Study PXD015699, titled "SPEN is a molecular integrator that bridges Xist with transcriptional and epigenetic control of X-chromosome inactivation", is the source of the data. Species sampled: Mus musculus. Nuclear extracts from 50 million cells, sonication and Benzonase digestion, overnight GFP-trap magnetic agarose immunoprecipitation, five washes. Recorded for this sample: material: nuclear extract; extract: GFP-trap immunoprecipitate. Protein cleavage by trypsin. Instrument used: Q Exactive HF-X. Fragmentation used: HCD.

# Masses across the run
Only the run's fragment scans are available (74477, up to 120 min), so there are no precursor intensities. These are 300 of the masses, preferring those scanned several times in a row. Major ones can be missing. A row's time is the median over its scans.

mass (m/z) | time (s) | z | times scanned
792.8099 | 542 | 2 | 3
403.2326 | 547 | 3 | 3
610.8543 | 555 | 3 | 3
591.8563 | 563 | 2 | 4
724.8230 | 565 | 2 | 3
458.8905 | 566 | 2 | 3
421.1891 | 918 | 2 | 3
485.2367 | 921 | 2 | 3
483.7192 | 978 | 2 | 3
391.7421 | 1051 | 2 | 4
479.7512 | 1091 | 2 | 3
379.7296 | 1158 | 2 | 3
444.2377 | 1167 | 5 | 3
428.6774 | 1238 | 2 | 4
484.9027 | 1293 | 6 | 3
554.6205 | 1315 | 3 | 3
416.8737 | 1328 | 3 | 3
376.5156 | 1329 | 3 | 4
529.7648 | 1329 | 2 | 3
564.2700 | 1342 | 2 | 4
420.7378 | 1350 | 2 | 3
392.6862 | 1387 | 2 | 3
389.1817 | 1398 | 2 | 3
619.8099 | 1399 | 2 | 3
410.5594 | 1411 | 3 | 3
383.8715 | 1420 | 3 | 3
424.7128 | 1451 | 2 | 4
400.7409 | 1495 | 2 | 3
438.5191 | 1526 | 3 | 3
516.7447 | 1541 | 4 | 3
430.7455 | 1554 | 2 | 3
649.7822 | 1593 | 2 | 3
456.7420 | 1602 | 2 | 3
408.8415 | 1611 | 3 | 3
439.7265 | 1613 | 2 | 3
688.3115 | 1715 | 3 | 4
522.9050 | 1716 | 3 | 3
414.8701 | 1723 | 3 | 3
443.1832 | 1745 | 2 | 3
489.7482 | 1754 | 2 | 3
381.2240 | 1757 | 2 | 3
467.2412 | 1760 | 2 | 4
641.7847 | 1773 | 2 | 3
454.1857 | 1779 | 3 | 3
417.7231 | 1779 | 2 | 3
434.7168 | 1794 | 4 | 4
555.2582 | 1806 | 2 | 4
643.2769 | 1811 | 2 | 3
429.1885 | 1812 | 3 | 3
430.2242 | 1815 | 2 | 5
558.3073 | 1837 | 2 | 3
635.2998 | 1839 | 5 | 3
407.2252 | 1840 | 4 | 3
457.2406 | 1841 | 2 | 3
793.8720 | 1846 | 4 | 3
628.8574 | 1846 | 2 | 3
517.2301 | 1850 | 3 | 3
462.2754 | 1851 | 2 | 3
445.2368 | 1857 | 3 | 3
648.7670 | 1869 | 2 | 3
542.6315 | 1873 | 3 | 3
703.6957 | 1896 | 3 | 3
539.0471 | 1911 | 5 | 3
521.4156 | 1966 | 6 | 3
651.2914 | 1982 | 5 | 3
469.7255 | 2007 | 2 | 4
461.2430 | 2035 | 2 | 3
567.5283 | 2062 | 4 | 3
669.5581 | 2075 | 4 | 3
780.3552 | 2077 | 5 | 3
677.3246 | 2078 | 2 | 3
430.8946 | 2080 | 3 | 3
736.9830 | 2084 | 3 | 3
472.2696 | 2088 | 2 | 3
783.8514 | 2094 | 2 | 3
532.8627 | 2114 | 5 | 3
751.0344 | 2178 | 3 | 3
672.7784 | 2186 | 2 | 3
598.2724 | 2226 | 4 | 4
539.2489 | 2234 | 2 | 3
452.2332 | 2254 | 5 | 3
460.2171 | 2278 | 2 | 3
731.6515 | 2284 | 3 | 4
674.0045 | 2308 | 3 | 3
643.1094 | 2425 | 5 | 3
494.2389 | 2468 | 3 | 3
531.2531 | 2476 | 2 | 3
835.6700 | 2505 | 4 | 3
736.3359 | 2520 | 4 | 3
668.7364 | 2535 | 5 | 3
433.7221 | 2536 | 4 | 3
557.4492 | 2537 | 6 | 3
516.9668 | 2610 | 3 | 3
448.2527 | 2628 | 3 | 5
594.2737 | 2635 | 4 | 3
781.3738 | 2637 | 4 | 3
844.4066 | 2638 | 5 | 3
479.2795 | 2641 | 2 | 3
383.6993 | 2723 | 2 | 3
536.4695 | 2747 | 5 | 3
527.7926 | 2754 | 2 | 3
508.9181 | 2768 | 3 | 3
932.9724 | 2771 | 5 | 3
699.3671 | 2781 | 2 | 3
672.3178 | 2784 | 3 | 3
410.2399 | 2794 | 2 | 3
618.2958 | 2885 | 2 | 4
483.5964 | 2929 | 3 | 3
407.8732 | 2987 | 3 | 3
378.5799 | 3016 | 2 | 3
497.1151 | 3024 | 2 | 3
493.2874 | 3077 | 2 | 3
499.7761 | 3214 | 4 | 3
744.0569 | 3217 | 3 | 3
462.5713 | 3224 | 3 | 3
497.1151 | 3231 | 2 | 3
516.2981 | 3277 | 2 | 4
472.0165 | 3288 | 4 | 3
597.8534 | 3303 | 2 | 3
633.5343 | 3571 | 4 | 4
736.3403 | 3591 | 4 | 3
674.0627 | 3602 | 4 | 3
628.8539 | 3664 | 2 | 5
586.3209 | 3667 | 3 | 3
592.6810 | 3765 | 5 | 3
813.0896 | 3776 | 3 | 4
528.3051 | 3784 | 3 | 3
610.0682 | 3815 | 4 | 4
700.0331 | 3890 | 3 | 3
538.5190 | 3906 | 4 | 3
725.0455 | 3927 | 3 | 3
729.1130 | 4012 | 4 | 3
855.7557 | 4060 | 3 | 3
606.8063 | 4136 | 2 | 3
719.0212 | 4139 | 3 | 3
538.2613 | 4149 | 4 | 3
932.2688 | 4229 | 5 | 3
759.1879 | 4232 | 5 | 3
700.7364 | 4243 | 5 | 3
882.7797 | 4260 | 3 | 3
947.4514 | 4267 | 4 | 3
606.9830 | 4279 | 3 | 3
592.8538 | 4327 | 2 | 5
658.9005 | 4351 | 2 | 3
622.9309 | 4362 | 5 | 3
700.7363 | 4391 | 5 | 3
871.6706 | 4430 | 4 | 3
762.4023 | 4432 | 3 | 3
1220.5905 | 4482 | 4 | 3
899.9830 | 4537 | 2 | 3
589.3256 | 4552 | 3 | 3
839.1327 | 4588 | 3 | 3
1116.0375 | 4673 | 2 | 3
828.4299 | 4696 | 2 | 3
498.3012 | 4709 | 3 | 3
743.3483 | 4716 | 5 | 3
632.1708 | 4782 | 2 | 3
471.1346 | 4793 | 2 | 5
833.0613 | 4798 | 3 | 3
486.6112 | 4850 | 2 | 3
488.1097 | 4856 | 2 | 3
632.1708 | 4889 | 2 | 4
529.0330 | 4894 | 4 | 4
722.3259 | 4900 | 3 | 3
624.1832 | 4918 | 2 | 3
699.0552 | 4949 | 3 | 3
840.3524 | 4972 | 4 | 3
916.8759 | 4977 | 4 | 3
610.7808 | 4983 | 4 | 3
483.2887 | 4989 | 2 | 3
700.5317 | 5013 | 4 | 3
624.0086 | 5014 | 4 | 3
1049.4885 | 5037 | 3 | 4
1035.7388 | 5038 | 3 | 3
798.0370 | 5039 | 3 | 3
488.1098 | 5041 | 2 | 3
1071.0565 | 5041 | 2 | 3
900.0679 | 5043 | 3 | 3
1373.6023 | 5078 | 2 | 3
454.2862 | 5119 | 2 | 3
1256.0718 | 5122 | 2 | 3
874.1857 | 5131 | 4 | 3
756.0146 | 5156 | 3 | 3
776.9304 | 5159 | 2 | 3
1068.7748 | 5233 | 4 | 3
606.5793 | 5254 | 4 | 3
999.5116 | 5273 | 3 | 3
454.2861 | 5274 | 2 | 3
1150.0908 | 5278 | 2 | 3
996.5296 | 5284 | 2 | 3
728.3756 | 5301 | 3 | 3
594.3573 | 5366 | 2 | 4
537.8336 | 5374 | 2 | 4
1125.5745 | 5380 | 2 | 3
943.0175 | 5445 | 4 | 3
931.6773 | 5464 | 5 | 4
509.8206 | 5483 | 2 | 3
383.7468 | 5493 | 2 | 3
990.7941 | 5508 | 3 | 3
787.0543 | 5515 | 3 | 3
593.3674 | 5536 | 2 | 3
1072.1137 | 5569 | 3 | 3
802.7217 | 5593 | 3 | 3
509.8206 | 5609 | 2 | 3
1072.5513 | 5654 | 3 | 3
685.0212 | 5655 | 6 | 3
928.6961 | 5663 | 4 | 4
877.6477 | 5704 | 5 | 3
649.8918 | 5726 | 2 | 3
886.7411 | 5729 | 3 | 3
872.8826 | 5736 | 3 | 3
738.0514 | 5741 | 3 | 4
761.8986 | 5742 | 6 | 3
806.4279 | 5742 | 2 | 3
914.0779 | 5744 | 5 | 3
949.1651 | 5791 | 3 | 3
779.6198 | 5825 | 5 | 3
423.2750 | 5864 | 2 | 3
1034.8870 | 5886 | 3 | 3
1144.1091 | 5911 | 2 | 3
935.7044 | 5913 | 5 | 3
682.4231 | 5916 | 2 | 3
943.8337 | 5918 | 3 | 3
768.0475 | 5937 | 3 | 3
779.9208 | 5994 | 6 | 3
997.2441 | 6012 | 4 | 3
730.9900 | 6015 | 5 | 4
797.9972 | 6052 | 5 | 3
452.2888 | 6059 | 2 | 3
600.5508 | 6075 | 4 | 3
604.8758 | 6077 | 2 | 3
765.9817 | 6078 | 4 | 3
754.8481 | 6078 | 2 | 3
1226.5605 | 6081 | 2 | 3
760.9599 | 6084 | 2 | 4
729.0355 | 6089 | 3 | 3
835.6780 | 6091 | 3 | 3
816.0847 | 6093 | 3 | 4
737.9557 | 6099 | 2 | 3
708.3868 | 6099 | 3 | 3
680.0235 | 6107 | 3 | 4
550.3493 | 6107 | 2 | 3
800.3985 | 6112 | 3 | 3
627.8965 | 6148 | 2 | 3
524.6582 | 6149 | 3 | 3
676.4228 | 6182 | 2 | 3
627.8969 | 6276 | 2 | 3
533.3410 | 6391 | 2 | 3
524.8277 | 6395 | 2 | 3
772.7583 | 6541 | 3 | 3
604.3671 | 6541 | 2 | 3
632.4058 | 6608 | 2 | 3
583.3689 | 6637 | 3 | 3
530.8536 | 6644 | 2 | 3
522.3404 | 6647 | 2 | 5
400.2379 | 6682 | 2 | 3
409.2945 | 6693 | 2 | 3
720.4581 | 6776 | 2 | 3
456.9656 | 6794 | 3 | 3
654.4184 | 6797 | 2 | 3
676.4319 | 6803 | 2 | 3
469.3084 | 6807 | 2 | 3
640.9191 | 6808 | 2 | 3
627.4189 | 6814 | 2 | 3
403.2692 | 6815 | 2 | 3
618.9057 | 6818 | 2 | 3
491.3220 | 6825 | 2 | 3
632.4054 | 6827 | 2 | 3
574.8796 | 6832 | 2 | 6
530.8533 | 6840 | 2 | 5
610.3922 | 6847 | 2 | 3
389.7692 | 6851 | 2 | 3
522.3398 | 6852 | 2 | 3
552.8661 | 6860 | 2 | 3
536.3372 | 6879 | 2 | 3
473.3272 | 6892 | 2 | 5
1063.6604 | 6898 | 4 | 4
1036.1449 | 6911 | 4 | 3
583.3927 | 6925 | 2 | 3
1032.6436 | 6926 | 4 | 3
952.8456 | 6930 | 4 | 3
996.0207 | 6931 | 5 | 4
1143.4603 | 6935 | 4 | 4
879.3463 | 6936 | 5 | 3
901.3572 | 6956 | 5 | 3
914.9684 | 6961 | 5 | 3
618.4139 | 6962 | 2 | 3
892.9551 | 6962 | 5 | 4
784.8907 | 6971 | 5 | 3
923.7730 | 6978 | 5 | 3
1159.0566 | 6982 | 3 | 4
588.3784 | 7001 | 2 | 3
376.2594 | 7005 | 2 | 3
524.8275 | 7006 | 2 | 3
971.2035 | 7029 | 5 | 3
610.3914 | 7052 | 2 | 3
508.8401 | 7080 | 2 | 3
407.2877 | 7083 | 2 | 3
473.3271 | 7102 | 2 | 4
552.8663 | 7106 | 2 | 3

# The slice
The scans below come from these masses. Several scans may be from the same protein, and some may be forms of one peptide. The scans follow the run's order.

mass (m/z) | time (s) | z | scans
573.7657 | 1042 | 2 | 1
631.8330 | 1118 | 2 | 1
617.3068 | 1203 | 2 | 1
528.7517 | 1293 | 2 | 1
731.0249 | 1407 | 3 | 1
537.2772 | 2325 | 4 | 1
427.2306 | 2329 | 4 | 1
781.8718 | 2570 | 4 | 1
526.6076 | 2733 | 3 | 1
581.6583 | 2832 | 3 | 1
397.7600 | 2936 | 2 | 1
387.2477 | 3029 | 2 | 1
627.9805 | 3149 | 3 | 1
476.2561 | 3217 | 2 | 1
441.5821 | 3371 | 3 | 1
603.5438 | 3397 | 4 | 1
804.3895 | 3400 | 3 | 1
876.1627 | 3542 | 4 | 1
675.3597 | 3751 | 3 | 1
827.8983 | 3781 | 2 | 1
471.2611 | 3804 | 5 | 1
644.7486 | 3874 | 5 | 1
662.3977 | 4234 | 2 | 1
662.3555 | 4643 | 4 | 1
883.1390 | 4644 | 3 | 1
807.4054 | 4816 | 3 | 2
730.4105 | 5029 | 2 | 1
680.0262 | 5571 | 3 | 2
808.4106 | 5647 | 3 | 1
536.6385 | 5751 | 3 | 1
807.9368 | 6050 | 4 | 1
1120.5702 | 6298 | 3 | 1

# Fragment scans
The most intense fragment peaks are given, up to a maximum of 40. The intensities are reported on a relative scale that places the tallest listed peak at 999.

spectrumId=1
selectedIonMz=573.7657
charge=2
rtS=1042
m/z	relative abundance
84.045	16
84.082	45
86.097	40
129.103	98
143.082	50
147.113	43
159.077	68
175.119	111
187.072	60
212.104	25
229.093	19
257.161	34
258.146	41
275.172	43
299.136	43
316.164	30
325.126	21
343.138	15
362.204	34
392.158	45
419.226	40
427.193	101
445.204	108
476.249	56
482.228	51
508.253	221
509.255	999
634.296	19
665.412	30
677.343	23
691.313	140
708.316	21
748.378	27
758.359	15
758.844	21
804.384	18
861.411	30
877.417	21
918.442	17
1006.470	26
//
Suggested sequence: GGGGGGLGNNGSSR (0.90)
Marked peaks: 691.313 = y7 | 175.119 = y1 | 86.097 = imm L/I | 861.411 = y9 | 325.126 = b6-H2O | 229.093 = b4 | 634.296 = y6 | 804.384 = y8 | 918.442 = y10 | 343.138 = b6

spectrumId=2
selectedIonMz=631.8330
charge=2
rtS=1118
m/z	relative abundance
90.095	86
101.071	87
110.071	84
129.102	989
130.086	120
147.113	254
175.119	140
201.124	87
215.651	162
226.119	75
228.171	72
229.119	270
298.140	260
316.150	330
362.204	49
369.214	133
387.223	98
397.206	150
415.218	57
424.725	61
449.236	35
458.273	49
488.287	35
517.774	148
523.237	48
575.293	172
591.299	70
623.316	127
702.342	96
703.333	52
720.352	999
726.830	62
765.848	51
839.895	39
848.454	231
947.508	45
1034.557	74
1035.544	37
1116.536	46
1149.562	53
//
Suggested sequence: IDSVKPSSSSQK (0.99)
Marked peaks: 720.352 = y7 | 129.102 = y1-H2O | 316.150 = b3 | 229.119 = b2 | 298.140 = b3-H2O | 147.113 = y1 | 848.454 = y8 | 575.293 = y11^2 | 397.206 = b4-H2O | 517.774 = y10^2 | 623.316 = precursor-NH3^2 | 130.086 = y1-NH3 | 387.223 = a4 | 702.342 = y7-H2O | 101.071 = imm Q | 201.124 = a2 | 1034.557 = y10 | 228.171 = int VK | 424.725 = y8^2 | 415.218 = b4 | 1149.562 = y11 | 703.333 = y7-NH3 | 362.204 = y3 | 1116.536 = b11 | 947.508 = y9 | 449.236 = y4

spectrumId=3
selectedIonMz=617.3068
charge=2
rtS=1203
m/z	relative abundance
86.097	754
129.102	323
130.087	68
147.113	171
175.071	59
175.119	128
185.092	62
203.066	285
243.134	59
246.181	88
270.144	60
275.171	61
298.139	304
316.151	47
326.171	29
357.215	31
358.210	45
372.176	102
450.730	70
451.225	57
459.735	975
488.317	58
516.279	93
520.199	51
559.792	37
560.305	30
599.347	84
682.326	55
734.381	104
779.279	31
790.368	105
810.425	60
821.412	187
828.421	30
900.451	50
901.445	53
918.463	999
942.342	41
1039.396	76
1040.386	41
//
Suggested sequence: DSLPSSSREQK (0.99)
Marked peaks: 918.463 = y8 | 459.735 = y8^2 | 86.097 = imm L/I | 129.102 = y1-H2O | 298.139 = b3-H2O | 203.066 = b2 | 821.412 = y7 | 147.113 = y1 | 734.381 = y6 | 516.279 = y9^2 | 450.730 = y8-H2O^2 | 130.087 = y1-NH3 | 185.092 = int PS | 275.171 = y2 | 175.071 = a2 | 451.225 = y8-NH3^2 | 901.445 = y8-NH3 | 900.451 = y8-H2O | 316.151 = b3 | 559.792 = y10^2

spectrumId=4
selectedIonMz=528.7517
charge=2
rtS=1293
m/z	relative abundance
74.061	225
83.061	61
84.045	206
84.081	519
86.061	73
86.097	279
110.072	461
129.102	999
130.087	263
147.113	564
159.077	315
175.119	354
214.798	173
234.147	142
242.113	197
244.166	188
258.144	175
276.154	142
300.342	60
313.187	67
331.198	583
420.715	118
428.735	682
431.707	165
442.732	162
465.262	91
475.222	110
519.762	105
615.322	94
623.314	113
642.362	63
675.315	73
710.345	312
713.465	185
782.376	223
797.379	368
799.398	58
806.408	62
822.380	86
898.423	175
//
Suggested sequence: ASTSSNNFTK (0.99)
Marked peaks: 129.102 = y1-H2O | 147.113 = y1 | 84.081 = imm K-NH3 | 797.379 = y7 | 159.077 = b2 | 710.345 = y6 | 130.087 = y1-NH3 | 74.061 = imm T | 242.113 = b3-H2O | 898.423 = y8 | 623.314 = y5

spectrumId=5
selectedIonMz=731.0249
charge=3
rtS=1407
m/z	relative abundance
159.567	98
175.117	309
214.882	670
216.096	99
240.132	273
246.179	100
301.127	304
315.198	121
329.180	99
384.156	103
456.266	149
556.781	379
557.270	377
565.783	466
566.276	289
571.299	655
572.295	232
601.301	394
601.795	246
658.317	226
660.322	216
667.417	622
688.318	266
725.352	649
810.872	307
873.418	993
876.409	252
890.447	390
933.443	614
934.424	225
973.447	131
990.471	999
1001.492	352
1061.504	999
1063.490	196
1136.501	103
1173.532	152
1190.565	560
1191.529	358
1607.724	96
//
Suggested sequence: RLWDSSQKEAGGSGGNNGSRK (0.90)
Marked peaks: 990.471 = y11 | 1061.504 = y12 | 873.418 = b7 | 571.299 = b4 | 725.352 = precursor-NH3^3 | 933.443 = y10 | 1190.565 = y13 | 565.783 = b9^2 | 601.301 = b10^2 | 556.781 = b9-H2O^2 | 557.270 = b9-NH3^2 | 810.872 = y17^2 | 658.317 = b12^2 | 1173.532 = y13-NH3 | 456.266 = b3 | 973.447 = y11-NH3 | 329.180 = y6-H2O^2 | 216.096 = int SQ

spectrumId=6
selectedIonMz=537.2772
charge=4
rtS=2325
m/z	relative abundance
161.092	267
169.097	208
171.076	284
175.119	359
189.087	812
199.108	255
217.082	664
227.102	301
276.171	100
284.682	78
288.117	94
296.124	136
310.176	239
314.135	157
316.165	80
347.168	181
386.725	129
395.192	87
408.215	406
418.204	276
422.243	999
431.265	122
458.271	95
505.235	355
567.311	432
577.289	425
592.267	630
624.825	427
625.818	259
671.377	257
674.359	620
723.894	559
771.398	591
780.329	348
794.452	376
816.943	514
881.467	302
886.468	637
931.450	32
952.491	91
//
Suggested sequence: SEAPESVVVDYNNRKPVSR (0.99)
Marked peaks: 189.087 = a2 | 217.082 = b2 | 674.359 = y11^2 | 723.894 = y12^2 | 816.943 = y14^2 | 567.311 = y9^2 | 624.825 = y10^2 | 175.119 = y1 | 881.467 = y15^2 | 314.135 = int PES | 296.124 = int PES-H2O | 458.271 = y4 | 288.117 = b3 | 284.682 = y5-H2O^2

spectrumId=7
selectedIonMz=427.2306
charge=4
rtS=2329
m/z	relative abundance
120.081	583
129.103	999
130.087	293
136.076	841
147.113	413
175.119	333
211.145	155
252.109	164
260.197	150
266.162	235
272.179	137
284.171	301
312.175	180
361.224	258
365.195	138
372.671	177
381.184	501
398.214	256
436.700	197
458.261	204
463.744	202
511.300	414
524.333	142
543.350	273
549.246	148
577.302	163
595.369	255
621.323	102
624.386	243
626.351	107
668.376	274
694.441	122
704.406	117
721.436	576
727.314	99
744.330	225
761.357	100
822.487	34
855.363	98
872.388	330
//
Suggested sequence: KHYEDAQIPLLNHK (0.99)
Marked peaks: 129.103 = y1-H2O | 136.076 = imm Y | 721.436 = y6 | 381.184 = y3-NH3 | 511.300 = y4 | 147.113 = y1 | 872.388 = b7 | 284.171 = y2 | 130.087 = y1-NH3 | 361.224 = y6^2 | 398.214 = y3 | 624.386 = y5 | 266.162 = b2 | 744.330 = b6 | 436.700 = b7^2 | 372.671 = b6^2 | 252.109 = int NH | 211.145 = int IP | 365.195 = int LNH | 704.406 = y6-NH3 | 727.314 = b6-NH3 | 855.363 = b7-NH3

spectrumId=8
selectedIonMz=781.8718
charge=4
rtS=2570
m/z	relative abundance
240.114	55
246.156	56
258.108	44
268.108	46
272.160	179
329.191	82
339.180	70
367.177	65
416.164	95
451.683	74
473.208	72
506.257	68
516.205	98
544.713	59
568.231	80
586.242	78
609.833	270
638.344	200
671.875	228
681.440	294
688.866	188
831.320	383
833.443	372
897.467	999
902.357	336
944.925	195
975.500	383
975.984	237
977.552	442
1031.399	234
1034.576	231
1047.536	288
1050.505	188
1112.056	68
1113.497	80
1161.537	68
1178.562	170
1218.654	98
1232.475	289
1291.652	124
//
Suggested sequence: RSGGDGGDEAEGSGVGAGEGETVQHFPLARPK (0.90)
Marked peaks: 897.467 = y17^2 | 975.500 = y19^2 | 831.320 = b9 | 833.443 = y15^2 | 902.357 = b10 | 681.440 = y6 | 1232.475 = b14 | 1047.536 = y21^2 | 1031.399 = b11 | 516.205 = b11^2 | 416.164 = b9^2 | 451.683 = b10^2 | 473.208 = b5 | 1112.056 = y22^2 | 544.713 = b12^2 | 258.108 = int AEG

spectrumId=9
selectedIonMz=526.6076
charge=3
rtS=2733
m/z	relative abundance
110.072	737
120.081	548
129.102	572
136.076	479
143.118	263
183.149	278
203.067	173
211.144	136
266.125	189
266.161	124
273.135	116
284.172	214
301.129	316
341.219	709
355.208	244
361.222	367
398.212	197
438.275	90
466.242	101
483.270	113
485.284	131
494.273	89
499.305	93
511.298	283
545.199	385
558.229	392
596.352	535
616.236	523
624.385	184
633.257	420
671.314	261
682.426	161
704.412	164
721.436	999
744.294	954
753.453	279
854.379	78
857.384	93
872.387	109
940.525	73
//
Relative to scan 7, this peptide measures about 128.09 Da lighter. Shared peaks include that scan's y2, y3, y4, y5, y6 and y6^2. Moved by the same mass: that scan's b6 to 616.236 (b5 here), b7 to 744.294 (b6 here).
Suggested sequence: HYEDAQIPLLNHK (0.99)
Marked peaks: 721.436 = y6 | 744.294 = b6 | 110.072 = imm H | 341.219 = int LLN | 129.102 = y1-H2O | 616.236 = b5 | 136.076 = imm Y | 545.199 = b4 | 361.222 = y6^2 | 301.129 = b2 | 511.298 = y4 | 183.149 = int IP-CO | 284.172 = y2 | 398.212 = y3 | 624.385 = y5 | 704.412 = y6-NH3 | 211.144 = int IP | 266.161 = y2-H2O | 273.135 = a2 | 857.384 = b7 | 494.273 = y4-NH3

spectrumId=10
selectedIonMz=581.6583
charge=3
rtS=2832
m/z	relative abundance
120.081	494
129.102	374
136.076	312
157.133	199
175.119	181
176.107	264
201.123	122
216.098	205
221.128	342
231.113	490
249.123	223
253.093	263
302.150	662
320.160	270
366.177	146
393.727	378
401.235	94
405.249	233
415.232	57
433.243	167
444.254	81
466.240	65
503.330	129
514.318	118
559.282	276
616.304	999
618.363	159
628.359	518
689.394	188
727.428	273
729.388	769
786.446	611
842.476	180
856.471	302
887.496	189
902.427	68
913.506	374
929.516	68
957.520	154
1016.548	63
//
Suggested sequence: RMLLNVETPADVTRK (0.99)
Marked peaks: 786.446 = y7 | 628.359 = b5 | 393.727 = y7^2 | 129.102 = y1-H2O | 856.471 = b7 | 727.428 = b6 | 887.496 = y8 | 689.394 = y6 | 618.363 = y5 | 957.520 = b8 | 503.330 = y4 | 201.123 = b3^2 | 514.318 = b4 | 401.235 = b3 | 444.254 = y8^2 | 1016.548 = y9
Probable second peptide in the scan: FTAIIGPNGSGK, 2+, precursor 581.32. Ions: 249.123 = b2 | 320.160 = b3 | 433.243 = b4 | 559.282 = y6 | 616.304 = y7 | 729.388 = y8 | 842.476 = y9 | 913.506 = y10

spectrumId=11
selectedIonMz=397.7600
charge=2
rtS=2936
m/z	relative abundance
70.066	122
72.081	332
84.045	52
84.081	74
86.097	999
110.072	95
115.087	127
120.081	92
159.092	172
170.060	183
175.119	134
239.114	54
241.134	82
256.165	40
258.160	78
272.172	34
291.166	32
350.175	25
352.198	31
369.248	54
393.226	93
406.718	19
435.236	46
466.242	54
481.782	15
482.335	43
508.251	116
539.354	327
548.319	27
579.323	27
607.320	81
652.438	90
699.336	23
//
Suggested sequence: AALGILAR[Label:13C(6)15N(4)] (0.99)
Marked peaks: 86.097 = imm L/I | 539.354 = b6 | 115.087 = a2 | 652.438 = y6 | 369.248 = y3 | 482.335 = y4 | 256.165 = b3

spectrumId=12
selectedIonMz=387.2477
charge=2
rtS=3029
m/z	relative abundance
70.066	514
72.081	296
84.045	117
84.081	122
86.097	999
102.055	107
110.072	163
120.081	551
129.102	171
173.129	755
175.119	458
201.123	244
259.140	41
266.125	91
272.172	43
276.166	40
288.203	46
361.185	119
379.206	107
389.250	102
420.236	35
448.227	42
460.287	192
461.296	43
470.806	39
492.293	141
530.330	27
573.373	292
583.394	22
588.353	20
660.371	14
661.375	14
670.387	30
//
Suggested sequence: SLLALTR (0.95)
Marked peaks: 86.097 = imm L/I | 173.129 = a2 | 175.119 = y1 | 573.373 = y5 | 201.123 = b2 | 460.287 = y4 | 389.250 = y3 | 259.140 = y2-NH3 | 276.166 = y2
Probable second peptide in the scan: HQLLPLVADR, 3+, precursor 387.90. Ions: 266.125 = b2 | 361.185 = y3 | 379.206 = b3 | 492.293 = b4 | 670.387 = y6

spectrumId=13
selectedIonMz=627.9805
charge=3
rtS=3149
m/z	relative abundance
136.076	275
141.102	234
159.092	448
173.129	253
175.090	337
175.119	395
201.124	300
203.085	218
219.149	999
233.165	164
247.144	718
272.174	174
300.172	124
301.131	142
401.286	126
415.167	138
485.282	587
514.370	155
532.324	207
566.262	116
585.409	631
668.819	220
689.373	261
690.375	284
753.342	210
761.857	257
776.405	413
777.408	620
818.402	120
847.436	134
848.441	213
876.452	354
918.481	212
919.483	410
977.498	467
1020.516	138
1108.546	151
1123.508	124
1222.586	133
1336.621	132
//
Suggested sequence: VFIWNNMTSQETGKAR (0.99)
Marked peaks: 219.149 = a2 | 247.144 = b2 | 977.498 = y9 | 159.092 = imm W | 175.119 = y1 | 876.452 = y8 | 761.857 = y13^2 | 668.819 = y12^2 | 753.342 = y13-NH3^2 | 532.324 = y5 | 272.174 = int IW-CO | 1108.546 = y10 | 301.131 = int WN | 1222.586 = y11 | 1336.621 = y12 | 300.172 = int IW | 818.402 = y14^2

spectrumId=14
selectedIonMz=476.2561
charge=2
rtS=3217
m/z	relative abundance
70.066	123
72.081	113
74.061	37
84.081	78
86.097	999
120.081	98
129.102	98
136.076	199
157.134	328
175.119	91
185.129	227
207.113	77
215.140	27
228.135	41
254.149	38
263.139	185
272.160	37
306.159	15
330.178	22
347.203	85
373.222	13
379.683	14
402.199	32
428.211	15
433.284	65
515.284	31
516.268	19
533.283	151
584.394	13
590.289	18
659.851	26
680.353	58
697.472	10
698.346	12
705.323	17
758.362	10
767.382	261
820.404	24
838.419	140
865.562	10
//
Suggested sequence: IASFWATR (0.99)
Marked peaks: 86.097 = imm L/I | 157.134 = a2 | 767.382 = y6 | 185.129 = b2 | 533.283 = y4 | 838.419 = y7 | 120.081 = imm F | 175.119 = y1 | 347.203 = y3 | 680.353 = y5 | 254.149 = b3-H2O | 74.061 = imm T | 272.160 = b3 | 820.404 = y7-H2O | 330.178 = y3-NH3

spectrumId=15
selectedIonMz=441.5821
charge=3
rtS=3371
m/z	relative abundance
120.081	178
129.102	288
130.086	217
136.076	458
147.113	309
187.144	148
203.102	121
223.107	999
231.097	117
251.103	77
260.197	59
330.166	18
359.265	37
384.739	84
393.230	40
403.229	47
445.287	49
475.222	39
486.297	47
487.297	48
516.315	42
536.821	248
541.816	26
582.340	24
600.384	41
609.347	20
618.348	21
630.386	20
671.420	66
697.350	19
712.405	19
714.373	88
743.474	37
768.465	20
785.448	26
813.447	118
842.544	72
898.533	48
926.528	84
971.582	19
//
Suggested sequence: SYTEVIRDVIK (0.99)
Marked peaks: 223.107 = a2 | 136.076 = imm Y | 147.113 = y1 | 129.102 = y1-H2O | 536.821 = y9^2 | 130.086 = y1-NH3 | 203.102 = int TE-CO | 231.097 = int TE | 251.103 = b2 | 842.544 = y7 | 260.197 = y2 | 486.297 = y8^2 | 743.474 = y6 | 359.265 = y3 | 618.348 = y10^2 | 609.347 = y10-H2O^2 | 971.582 = y8 | 330.166 = int TEV

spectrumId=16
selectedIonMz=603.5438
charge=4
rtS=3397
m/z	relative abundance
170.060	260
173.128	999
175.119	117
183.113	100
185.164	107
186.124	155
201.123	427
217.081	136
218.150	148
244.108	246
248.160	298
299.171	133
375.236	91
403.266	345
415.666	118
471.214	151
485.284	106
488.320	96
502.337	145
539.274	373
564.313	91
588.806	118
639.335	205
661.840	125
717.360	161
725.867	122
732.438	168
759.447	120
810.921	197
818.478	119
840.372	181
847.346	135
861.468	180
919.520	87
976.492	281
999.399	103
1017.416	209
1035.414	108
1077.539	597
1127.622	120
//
Suggested sequence: WFHFNDSTVTVTDEETVGKAK (0.99)
Marked peaks: 1077.539 = y10 | 201.123 = y2-NH3 | 539.274 = y10^2 | 403.266 = y4 | 976.492 = y9 | 1017.416 = b8-H2O | 639.335 = y12^2 | 840.372 = b14^2 | 861.468 = y8 | 186.124 = int GK | 471.214 = b3 | 218.150 = y2 | 502.337 = y5 | 217.081 = int TD | 847.346 = b6 | 415.666 = b6-NH3^2 | 588.806 = y11^2

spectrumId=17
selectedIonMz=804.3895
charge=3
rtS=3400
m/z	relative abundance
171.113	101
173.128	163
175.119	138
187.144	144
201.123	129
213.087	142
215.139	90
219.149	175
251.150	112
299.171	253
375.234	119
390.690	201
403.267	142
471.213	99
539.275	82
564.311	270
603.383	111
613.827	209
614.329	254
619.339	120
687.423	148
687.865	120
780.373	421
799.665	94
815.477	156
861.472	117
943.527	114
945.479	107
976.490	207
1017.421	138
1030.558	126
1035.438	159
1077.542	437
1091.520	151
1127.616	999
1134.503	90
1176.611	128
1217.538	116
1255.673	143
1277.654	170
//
The same neutral mass as scan 16, at another charge and at about the same time. Shared peaks include that scan's b3, y4, y8, y9, y10 and y10^2.
Suggested sequence: WFHFNDSTVTVTDEETVGKAK (0.90)
Marked peaks: 1077.542 = y10 | 976.490 = y9 | 1277.654 = y12 | 1035.438 = b8 | 403.267 = y4 | 1017.421 = b8-H2O | 201.123 = y2-NH3 | 1176.611 = y11 | 861.472 = y8 | 1217.538 = b10-H2O | 603.383 = y6 | 471.213 = b3 | 1134.503 = b9 | 539.275 = y10^2
Probable second peptide in the scan: GLQVGQTSTATIQPSQQAQIVTR, 3+, precursor 804.77. Ions: 171.113 = b2 | 175.119 = y1 | 299.171 = b3 | 375.234 = y3 | 815.477 = y7 | 943.527 = y8 | 1030.558 = y9 | 1127.616 = y10 | 1255.673 = y11

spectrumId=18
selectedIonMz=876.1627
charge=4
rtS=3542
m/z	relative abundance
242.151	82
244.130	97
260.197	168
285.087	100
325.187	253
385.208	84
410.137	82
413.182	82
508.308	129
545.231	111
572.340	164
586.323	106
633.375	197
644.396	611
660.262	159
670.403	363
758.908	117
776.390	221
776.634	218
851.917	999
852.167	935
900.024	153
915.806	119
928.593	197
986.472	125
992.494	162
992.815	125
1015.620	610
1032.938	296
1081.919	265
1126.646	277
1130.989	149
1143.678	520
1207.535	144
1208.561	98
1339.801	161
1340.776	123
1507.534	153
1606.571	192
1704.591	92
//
Suggested sequence: WDKDDFES[Phospho]EEEDVKTTQPVQSVGKPSSIIK (0.70); else WDKDDFESEEEDVKT[Phospho]TQPVQSVGKPSSIIK (0.05)
Marked peaks for the first candidate: 644.396 = y6 | 1015.620 = y10 | 1143.678 = y11 | 670.403 = y13^2 | 1032.938 = b17-H3PO4^2 | 1126.646 = y11-NH3 | 1081.919 = b17^2 | 325.187 = int QPV | 928.593 = y9 | 260.197 = y2 | 572.340 = y11^2 | 1339.801 = y13 | 660.262 = b5 | 1507.534 = b12-H3PO4 | 1130.989 = b19-H3PO4^2 | 508.308 = y10^2 | 986.472 = y26^3 | 545.231 = b4 | 244.130 = int DK | 1704.591 = b13 | 385.208 = int PSSI | 413.182 = b3-NH3

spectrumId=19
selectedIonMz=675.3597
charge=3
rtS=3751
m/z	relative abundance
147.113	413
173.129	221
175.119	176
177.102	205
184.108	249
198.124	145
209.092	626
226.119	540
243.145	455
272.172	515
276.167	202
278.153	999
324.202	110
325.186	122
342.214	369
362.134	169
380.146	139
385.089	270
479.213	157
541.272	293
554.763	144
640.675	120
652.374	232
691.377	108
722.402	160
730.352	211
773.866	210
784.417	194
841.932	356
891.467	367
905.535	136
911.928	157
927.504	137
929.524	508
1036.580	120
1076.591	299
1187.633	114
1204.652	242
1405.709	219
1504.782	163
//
Suggested sequence: NKVDTYVQFPLRGLDMK (0.99)
Marked peaks: 278.153 = y2 | 226.119 = b2-NH3 | 929.524 = y8 | 243.145 = b2 | 147.113 = y1 | 342.214 = b3 | 891.467 = y15^2 | 841.932 = y14^2 | 1076.591 = y9 | 1204.652 = y10 | 652.374 = int PLRGLD | 784.417 = y13^2 | 362.134 = int DTY-H2O | 479.213 = int VDTY | 380.146 = int DTY | 325.186 = b3-NH3 | 1187.633 = y10-NH3 | 324.202 = b3-H2O

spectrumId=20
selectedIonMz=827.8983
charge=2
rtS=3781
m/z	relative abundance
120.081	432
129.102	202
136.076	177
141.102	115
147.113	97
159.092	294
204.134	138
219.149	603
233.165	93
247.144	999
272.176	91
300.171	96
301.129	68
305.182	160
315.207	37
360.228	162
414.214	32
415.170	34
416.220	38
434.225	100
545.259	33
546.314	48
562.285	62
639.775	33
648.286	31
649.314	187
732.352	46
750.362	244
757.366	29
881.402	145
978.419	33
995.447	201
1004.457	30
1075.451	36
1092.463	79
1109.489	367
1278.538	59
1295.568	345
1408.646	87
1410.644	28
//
Relative to scan 13, this peptide measures about 227.14 Da lighter. Recurring here: scan 13's b2. Shifted by that mass: scan 13's y5 to 305.182 (y3 here), y8 to 649.314 (y6 here), y9 to 750.362 (y7 here), y10 to 881.402 (y8 here), y11 to 995.447 (y9 here).
Suggested sequence: VFIWNNMTSQETGK (0.99)
Marked peaks: 247.144 = b2 | 219.149 = a2 | 120.081 = imm F | 1109.489 = y10 | 1295.568 = y11 | 159.092 = imm W | 750.362 = y7 | 129.102 = y1-H2O | 995.447 = y9 | 649.314 = y6 | 360.228 = b3 | 305.182 = y3 | 881.402 = y8 | 204.134 = y2 | 434.225 = y4 | 147.113 = y1 | 300.171 = int IW | 272.176 = int IW-CO | 1408.646 = y12 | 1092.463 = y10-NH3 | 301.129 = int WN | 562.285 = y5 | 1278.538 = y11-NH3 | 732.352 = y7-H2O | 415.170 = int WNN | 978.419 = y9-NH3 | 545.259 = y5-NH3 | 639.775 = y11-NH3^2 | 414.214 = int IWN | 648.286 = y11^2 | 757.366 = b6-NH3

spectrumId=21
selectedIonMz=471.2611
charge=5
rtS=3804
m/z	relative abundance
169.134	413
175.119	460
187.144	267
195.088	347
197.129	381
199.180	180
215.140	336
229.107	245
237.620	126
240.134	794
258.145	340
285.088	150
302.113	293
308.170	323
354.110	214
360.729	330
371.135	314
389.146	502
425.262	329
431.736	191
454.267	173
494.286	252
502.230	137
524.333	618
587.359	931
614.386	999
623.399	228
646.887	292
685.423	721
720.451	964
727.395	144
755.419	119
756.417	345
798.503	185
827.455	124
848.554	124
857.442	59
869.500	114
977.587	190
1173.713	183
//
Suggested sequence: WDSIQELLGHPVEKPVVLHR (0.99)
Marked peaks: 720.451 = y6 | 587.359 = y10^2 | 240.134 = int EK-H2O | 524.333 = y4 | 389.146 = b3 | 175.119 = y1 | 169.134 = int PV-CO | 197.129 = int PV | 195.088 = int GH | 258.145 = int EK | 360.729 = y6^2 | 425.262 = y3 | 308.170 = int LGH | 371.135 = b3-H2O | 302.113 = b2 | 646.887 = y11-H2O^2 | 623.399 = y5 | 977.587 = y8 | 1173.713 = y10 | 454.267 = int PVEK | 502.230 = b4 | 848.554 = y7

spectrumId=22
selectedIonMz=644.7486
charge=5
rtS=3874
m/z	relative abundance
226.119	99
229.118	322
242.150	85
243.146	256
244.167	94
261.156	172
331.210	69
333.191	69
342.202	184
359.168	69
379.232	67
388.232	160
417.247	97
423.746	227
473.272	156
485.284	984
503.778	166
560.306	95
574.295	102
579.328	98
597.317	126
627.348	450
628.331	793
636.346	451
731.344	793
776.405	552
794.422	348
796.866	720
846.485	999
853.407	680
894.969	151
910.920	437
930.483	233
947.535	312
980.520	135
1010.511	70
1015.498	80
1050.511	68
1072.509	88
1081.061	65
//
Suggested sequence: RSDQYVKKPGSLEATQAVNSLTPLGFVTGR (0.90)
Marked peaks: 846.485 = y8 | 731.344 = b6-H2O | 636.346 = y6 | 947.535 = y9 | 930.483 = b17^2 | 423.746 = y8^2 | 894.969 = b16^2 | 579.328 = y5 | 333.191 = y3 | 359.168 = b3

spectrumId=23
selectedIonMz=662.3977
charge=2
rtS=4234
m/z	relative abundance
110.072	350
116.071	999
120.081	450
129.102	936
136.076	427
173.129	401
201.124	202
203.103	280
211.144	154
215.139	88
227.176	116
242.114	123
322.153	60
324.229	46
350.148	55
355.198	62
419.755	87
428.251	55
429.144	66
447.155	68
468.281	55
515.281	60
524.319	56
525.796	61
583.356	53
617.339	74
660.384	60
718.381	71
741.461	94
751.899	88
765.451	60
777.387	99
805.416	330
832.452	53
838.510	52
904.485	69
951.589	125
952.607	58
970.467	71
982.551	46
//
Suggested sequence: IIKDLASPLLGSP (0.99)
Marked peaks: 116.071 = y1 | 203.103 = y2 | 951.589 = b9 | 242.114 = y3-H2O | 227.176 = b2 | 741.461 = b7 | 419.755 = b8^2 | 355.198 = y4-H2O | 524.319 = b10-NH3^2 | 468.281 = y5-H2O | 428.251 = int KDLA | 838.510 = b8 | 324.229 = int PLL

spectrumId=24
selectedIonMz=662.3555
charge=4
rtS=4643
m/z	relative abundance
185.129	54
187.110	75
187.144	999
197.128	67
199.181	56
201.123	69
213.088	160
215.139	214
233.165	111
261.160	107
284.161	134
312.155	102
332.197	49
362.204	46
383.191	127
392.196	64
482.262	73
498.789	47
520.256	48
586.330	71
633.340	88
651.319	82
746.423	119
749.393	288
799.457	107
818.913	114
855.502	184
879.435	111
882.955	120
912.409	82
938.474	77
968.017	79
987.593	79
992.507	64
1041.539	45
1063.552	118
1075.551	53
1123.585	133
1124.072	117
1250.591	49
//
Suggested sequence: TISVPDVAVKGEFSGYHLLLQGMGK (0.90)
Marked peaks: 187.144 = a2 | 749.393 = y21^3 | 215.139 = b2 | 213.088 = int PD | 284.161 = b3-H2O | 1123.585 = y21^2 | 383.191 = int PDVA | 882.955 = y16^2 | 746.423 = y7 | 818.913 = y15^2 | 312.155 = int VPD | 633.340 = y6 | 968.017 = y18^2 | 187.110 = y2-NH3 | 482.262 = int PDVAV | 201.123 = int IS | 197.128 = b2-H2O | 392.196 = y4 | 520.256 = y5 | 498.789 = y9^2

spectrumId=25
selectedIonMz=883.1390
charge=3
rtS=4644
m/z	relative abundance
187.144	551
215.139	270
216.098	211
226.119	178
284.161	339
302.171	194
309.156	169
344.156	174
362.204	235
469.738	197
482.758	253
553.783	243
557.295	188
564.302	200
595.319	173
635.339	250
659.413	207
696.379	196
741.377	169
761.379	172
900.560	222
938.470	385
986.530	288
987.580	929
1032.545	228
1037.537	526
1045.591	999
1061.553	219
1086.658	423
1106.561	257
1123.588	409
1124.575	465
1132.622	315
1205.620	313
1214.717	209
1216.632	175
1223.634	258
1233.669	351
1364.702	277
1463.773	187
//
Suggested sequence: TTPSATSLPQTVVMTSPVTLASQTTK (0.90)
Marked peaks: 1045.591 = y10 | 1233.669 = y12 | 284.161 = int SPV | 1132.622 = y11 | 1364.702 = y13 | 635.339 = y6 | 564.302 = y5 | 302.171 = int TSL | 557.295 = int PSATSL | 1463.773 = y14 | 1216.632 = y12-NH3 | 741.377 = b8-H2O

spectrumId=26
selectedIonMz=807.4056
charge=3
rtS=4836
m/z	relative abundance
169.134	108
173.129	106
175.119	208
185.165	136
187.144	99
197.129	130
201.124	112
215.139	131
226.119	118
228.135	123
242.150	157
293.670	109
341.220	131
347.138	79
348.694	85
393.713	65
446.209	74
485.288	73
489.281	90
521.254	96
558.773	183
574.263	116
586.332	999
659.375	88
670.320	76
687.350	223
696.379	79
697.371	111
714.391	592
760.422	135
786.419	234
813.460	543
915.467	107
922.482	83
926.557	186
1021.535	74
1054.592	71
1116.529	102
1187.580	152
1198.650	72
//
Suggested sequence: unassigned

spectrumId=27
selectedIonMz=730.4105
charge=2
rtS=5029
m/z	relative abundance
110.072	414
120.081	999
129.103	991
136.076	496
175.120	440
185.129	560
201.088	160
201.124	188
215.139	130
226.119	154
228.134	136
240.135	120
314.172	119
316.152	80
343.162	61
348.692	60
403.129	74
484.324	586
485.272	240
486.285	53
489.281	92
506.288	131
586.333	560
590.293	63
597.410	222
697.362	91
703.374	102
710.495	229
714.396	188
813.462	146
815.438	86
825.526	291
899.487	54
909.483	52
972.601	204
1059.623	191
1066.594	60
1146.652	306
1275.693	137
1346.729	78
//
Suggested sequence: IAESSFDLLPVIR (0.99)
Marked peaks: 120.081 = imm F | 484.324 = y4 | 185.129 = b2 | 175.120 = y1 | 1146.652 = y10 | 825.526 = y7 | 710.495 = y6 | 597.410 = y5 | 1059.623 = y9 | 201.088 = int AE | 1275.693 = y11 | 314.172 = b3 | 1346.729 = y12

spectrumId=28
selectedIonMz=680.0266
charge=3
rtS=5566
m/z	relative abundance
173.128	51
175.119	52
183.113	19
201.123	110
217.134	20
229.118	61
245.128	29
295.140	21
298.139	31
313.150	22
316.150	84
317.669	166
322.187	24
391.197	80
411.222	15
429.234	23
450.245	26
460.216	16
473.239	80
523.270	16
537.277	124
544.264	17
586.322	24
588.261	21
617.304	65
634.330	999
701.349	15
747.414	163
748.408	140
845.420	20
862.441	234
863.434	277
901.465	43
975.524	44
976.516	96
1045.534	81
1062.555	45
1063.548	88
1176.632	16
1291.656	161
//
Suggested sequence: KFDPFLDLSLDIPSQFR (0.99)
Marked peaks: 634.330 = y5 | 863.434 = b7 | 862.441 = y7 | 317.669 = y5^2 | 747.414 = y6 | 1291.656 = b11 | 748.408 = b6 | 537.277 = y4 | 201.123 = int LS | 976.516 = b8 | 1063.548 = b9 | 316.150 = int DLS | 1045.534 = b9-H2O | 473.239 = int DPFL | 391.197 = b3 | 617.304 = b5-H2O | 229.118 = int LD | 175.119 = y1 | 173.128 = int LS-CO | 1062.555 = y9 | 975.524 = y8 | 298.139 = int DLS-H2O | 245.128 = int PF | 450.245 = y3 | 322.187 = y2 | 586.322 = int PFLDL | 429.234 = int LDLS | 313.150 = int PSQ | 295.140 = int PSQ-H2O | 217.134 = int PF-CO | 845.420 = b7-H2O | 183.113 = int LS-H2O | 523.270 = b9-H2O^2 | 460.216 = int PSQF | 1176.632 = b10

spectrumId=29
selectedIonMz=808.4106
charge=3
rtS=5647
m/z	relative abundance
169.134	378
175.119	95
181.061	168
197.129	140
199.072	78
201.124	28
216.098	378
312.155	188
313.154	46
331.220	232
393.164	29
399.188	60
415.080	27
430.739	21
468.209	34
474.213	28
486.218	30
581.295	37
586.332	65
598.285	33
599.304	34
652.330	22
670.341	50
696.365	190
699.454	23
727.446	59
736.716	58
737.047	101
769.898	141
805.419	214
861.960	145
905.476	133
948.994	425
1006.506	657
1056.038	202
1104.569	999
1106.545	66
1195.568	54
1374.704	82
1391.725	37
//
Suggested sequence: SQPVDSSLAFPWTFPFGIDRR (0.99)
Marked peaks: 1104.569 = y19^2 | 1006.506 = y17^2 | 948.994 = y16^2 | 169.134 = int PV-CO | 216.098 = b2 | 331.220 = y2 | 805.419 = y13^2 | 1056.038 = y18^2 | 696.365 = y11^2 | 312.155 = int PVD | 861.960 = y14^2 | 769.898 = y12^2 | 197.129 = int PV | 905.476 = y15^2 | 737.047 = y19^3 M+1 | 175.119 = y1 | 1374.704 = y11-NH3 | 199.072 = b2-NH3 | 399.188 = int PVDS | 736.716 = y19^3 | 313.154 = b3 | 1391.725 = y11 | 599.304 = int PVDSSL | 486.218 = int PVDSS | 201.124 = int SL | 430.739 = y7^2

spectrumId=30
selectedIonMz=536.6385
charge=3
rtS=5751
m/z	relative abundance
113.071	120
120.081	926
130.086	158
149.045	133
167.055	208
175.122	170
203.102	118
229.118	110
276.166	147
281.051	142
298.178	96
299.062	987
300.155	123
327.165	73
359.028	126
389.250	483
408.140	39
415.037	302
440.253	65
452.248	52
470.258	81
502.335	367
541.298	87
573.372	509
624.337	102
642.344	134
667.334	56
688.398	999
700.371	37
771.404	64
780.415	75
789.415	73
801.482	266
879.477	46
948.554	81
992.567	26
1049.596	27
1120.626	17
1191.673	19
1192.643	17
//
Suggested sequence: TTLTAATFIDAIITR (0.99)
Marked peaks: 688.398 = y6 | 120.081 = imm F | 573.372 = y5 | 389.250 = y3 | 502.335 = y4 | 801.482 = y7 | 276.166 = y2 | 642.344 = b7-H2O | 300.155 = int IDA | 203.102 = b2 | 229.118 = int ID | 298.178 = b3-H2O | 541.298 = b6-H2O | 948.554 = y8 | 470.258 = b5-H2O | 789.415 = b8-H2O | 1049.596 = y9 | 1191.673 = y11 | 1120.626 = y10

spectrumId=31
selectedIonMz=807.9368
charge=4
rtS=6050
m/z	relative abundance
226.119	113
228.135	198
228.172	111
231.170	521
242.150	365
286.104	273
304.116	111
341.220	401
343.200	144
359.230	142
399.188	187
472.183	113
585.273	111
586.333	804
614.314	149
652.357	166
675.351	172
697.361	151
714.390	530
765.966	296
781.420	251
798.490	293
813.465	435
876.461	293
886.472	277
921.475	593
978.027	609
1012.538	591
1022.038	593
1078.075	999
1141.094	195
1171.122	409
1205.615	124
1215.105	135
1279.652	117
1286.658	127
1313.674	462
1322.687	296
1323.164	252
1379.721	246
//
Suggested sequence: VKDLKLDTDEEKENLALSLWSESLIQVL (0.90)
Marked peaks: 1078.075 = b19^2 | 978.027 = b17^2 | 921.475 = b16^2 | 1012.538 = b18-H2O^2 | 231.170 = y2 | 1313.674 = b23-H2O^2 | 1171.122 = b20^2 | 341.220 = y3-H2O | 242.150 = int IQ | 1322.687 = b23^2 | 286.104 = int SES-H2O | 1323.164 = y23^2 | 228.135 = int NL | 652.357 = b17^3 | 343.200 = b3 | 359.230 = y3 | 1286.658 = b11 | 1205.615 = b21-H2O^2 | 228.172 = b2 | 304.116 = int SES

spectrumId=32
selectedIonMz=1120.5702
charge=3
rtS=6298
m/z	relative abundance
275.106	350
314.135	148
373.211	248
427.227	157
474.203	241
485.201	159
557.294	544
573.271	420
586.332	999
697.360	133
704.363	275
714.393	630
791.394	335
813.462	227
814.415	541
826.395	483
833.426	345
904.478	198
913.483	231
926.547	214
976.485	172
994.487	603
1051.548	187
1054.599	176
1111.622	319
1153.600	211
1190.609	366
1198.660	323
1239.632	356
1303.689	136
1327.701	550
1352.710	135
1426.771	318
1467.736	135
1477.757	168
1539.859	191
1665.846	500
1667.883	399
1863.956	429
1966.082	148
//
Suggested sequence: not identified

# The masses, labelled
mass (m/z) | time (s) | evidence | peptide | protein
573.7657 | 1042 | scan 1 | GGGGGGLGNNGSSR | Zbtb10
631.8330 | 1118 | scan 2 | IDSVKPSSSSQK | Rbbp6
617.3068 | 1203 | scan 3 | DSLPSSSREQK | Zbtb10
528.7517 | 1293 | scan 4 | ASTSSNNFTK | Taf3
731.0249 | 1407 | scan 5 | RLWDSSQKEAGGSGGNNGSRK | Nacc1
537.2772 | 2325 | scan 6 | SEAPESVVVDYNNRKPVSR | Zbtb10
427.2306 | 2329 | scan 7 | KHYEDAQIPLLNHK | Usp3
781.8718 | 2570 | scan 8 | RSGGDGGDEAEGSGVGAGEGETVQHFPLARPK | Zbtb10
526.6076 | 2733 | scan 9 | HYEDAQIPLLNHK | Usp3
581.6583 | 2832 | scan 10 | RMLLNVETPADVTRK | Riox2
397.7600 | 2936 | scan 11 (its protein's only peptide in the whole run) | AALGILAR[Label:13C(6)15N(4)] | Kcnmb4os2 (rests on one peptide)
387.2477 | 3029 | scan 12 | SLLALTR | Mtbp (or a close relative)
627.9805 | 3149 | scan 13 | VFIWNNMTSQETGKAR | Zbtb10
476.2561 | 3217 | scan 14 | IASFWATR | Zbtb10
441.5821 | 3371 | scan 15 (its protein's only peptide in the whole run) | SYTEVIRDVIK | Snrnp48 (rests on one peptide)
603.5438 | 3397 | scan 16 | WFHFNDSTVTVTDEETVGKAK | Usp3
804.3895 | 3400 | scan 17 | WFHFNDSTVTVTDEETVGKAK | Usp3
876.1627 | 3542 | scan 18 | WDKDDFES[Phospho]EEEDVKTTQPVQSVGKPSSIIK (uncertain) | a variant or close relative of Rbbp6, if the peptide is right
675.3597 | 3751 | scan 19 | NKVDTYVQFPLRGLDMK | Usp3
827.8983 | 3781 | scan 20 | VFIWNNMTSQETGK | Zbtb10
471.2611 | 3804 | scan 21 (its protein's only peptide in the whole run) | WDSIQELLGHPVEKPVVLHR | Phaf1 (rests on one peptide)
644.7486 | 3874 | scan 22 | RSDQYVKKPGSLEATQAVNSLTPLGFVTGR | Ice1
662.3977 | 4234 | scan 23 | IIKDLASPLLGSP | Ccnb2
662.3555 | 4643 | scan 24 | TISVPDVAVKGEFSGYHLLLQGMGK | Mtbp
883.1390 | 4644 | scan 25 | TTPSATSLPQTVVMTSPVTLASQTTK | -
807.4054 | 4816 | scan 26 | not assigned | -
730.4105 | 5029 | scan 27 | IAESSFDLLPVIR | Ice1
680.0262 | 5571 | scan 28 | KFDPFLDLSLDIPSQFR | Usp3
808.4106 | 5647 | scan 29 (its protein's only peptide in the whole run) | SQPVDSSLAFPWTFPFGIDRR | Zbtb44 (rests on one peptide)
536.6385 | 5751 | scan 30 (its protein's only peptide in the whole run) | TTLTAATFIDAIITR | Ncor2 (rests on one peptide)
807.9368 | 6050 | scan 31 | VKDLKLDTDEEKENLALSLWSESLIQVL | Riox2
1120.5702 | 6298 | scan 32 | not assigned | -

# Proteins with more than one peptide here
- Scans 1, 3, 6, 8, 13, 14 and 20: 7 peptides of Zinc finger and BTB domain containing 10 (Zbtb10, E9Q8X5). These scans cover residues 122-135, 202-233, 462-499 and 551-566 of its 861 residues.
- Scans 7, 9, 16, 17, 19 and 28: 5 peptides of Ubiquitin carboxyl-terminal hydrolase 3 (Usp3, Q91W36). These scans cover residues 59-72, 333-349, 422-438 and 482-502 of its 520 residues.
- Scans 10 and 31: 2 peptides of Ribosomal oxygenase 2 (Riox2, Q8CD15). These scans cover residues 293-307 and 438-465 of its 465 residues.
- Scans 12 and 24: 2 peptides of Mdm2-binding protein (Mtbp, Q8BJS8). These scans cover residues 380-404 and 495-501 of its 894 residues. 1 of the peptides could also come from a close relative.
- Scans 22 and 27: 2 peptides of Little elongation complex subunit 1 (Ice1, E9Q286). These scans cover residues 408-437 and 1887-1899 of its 2241 residues.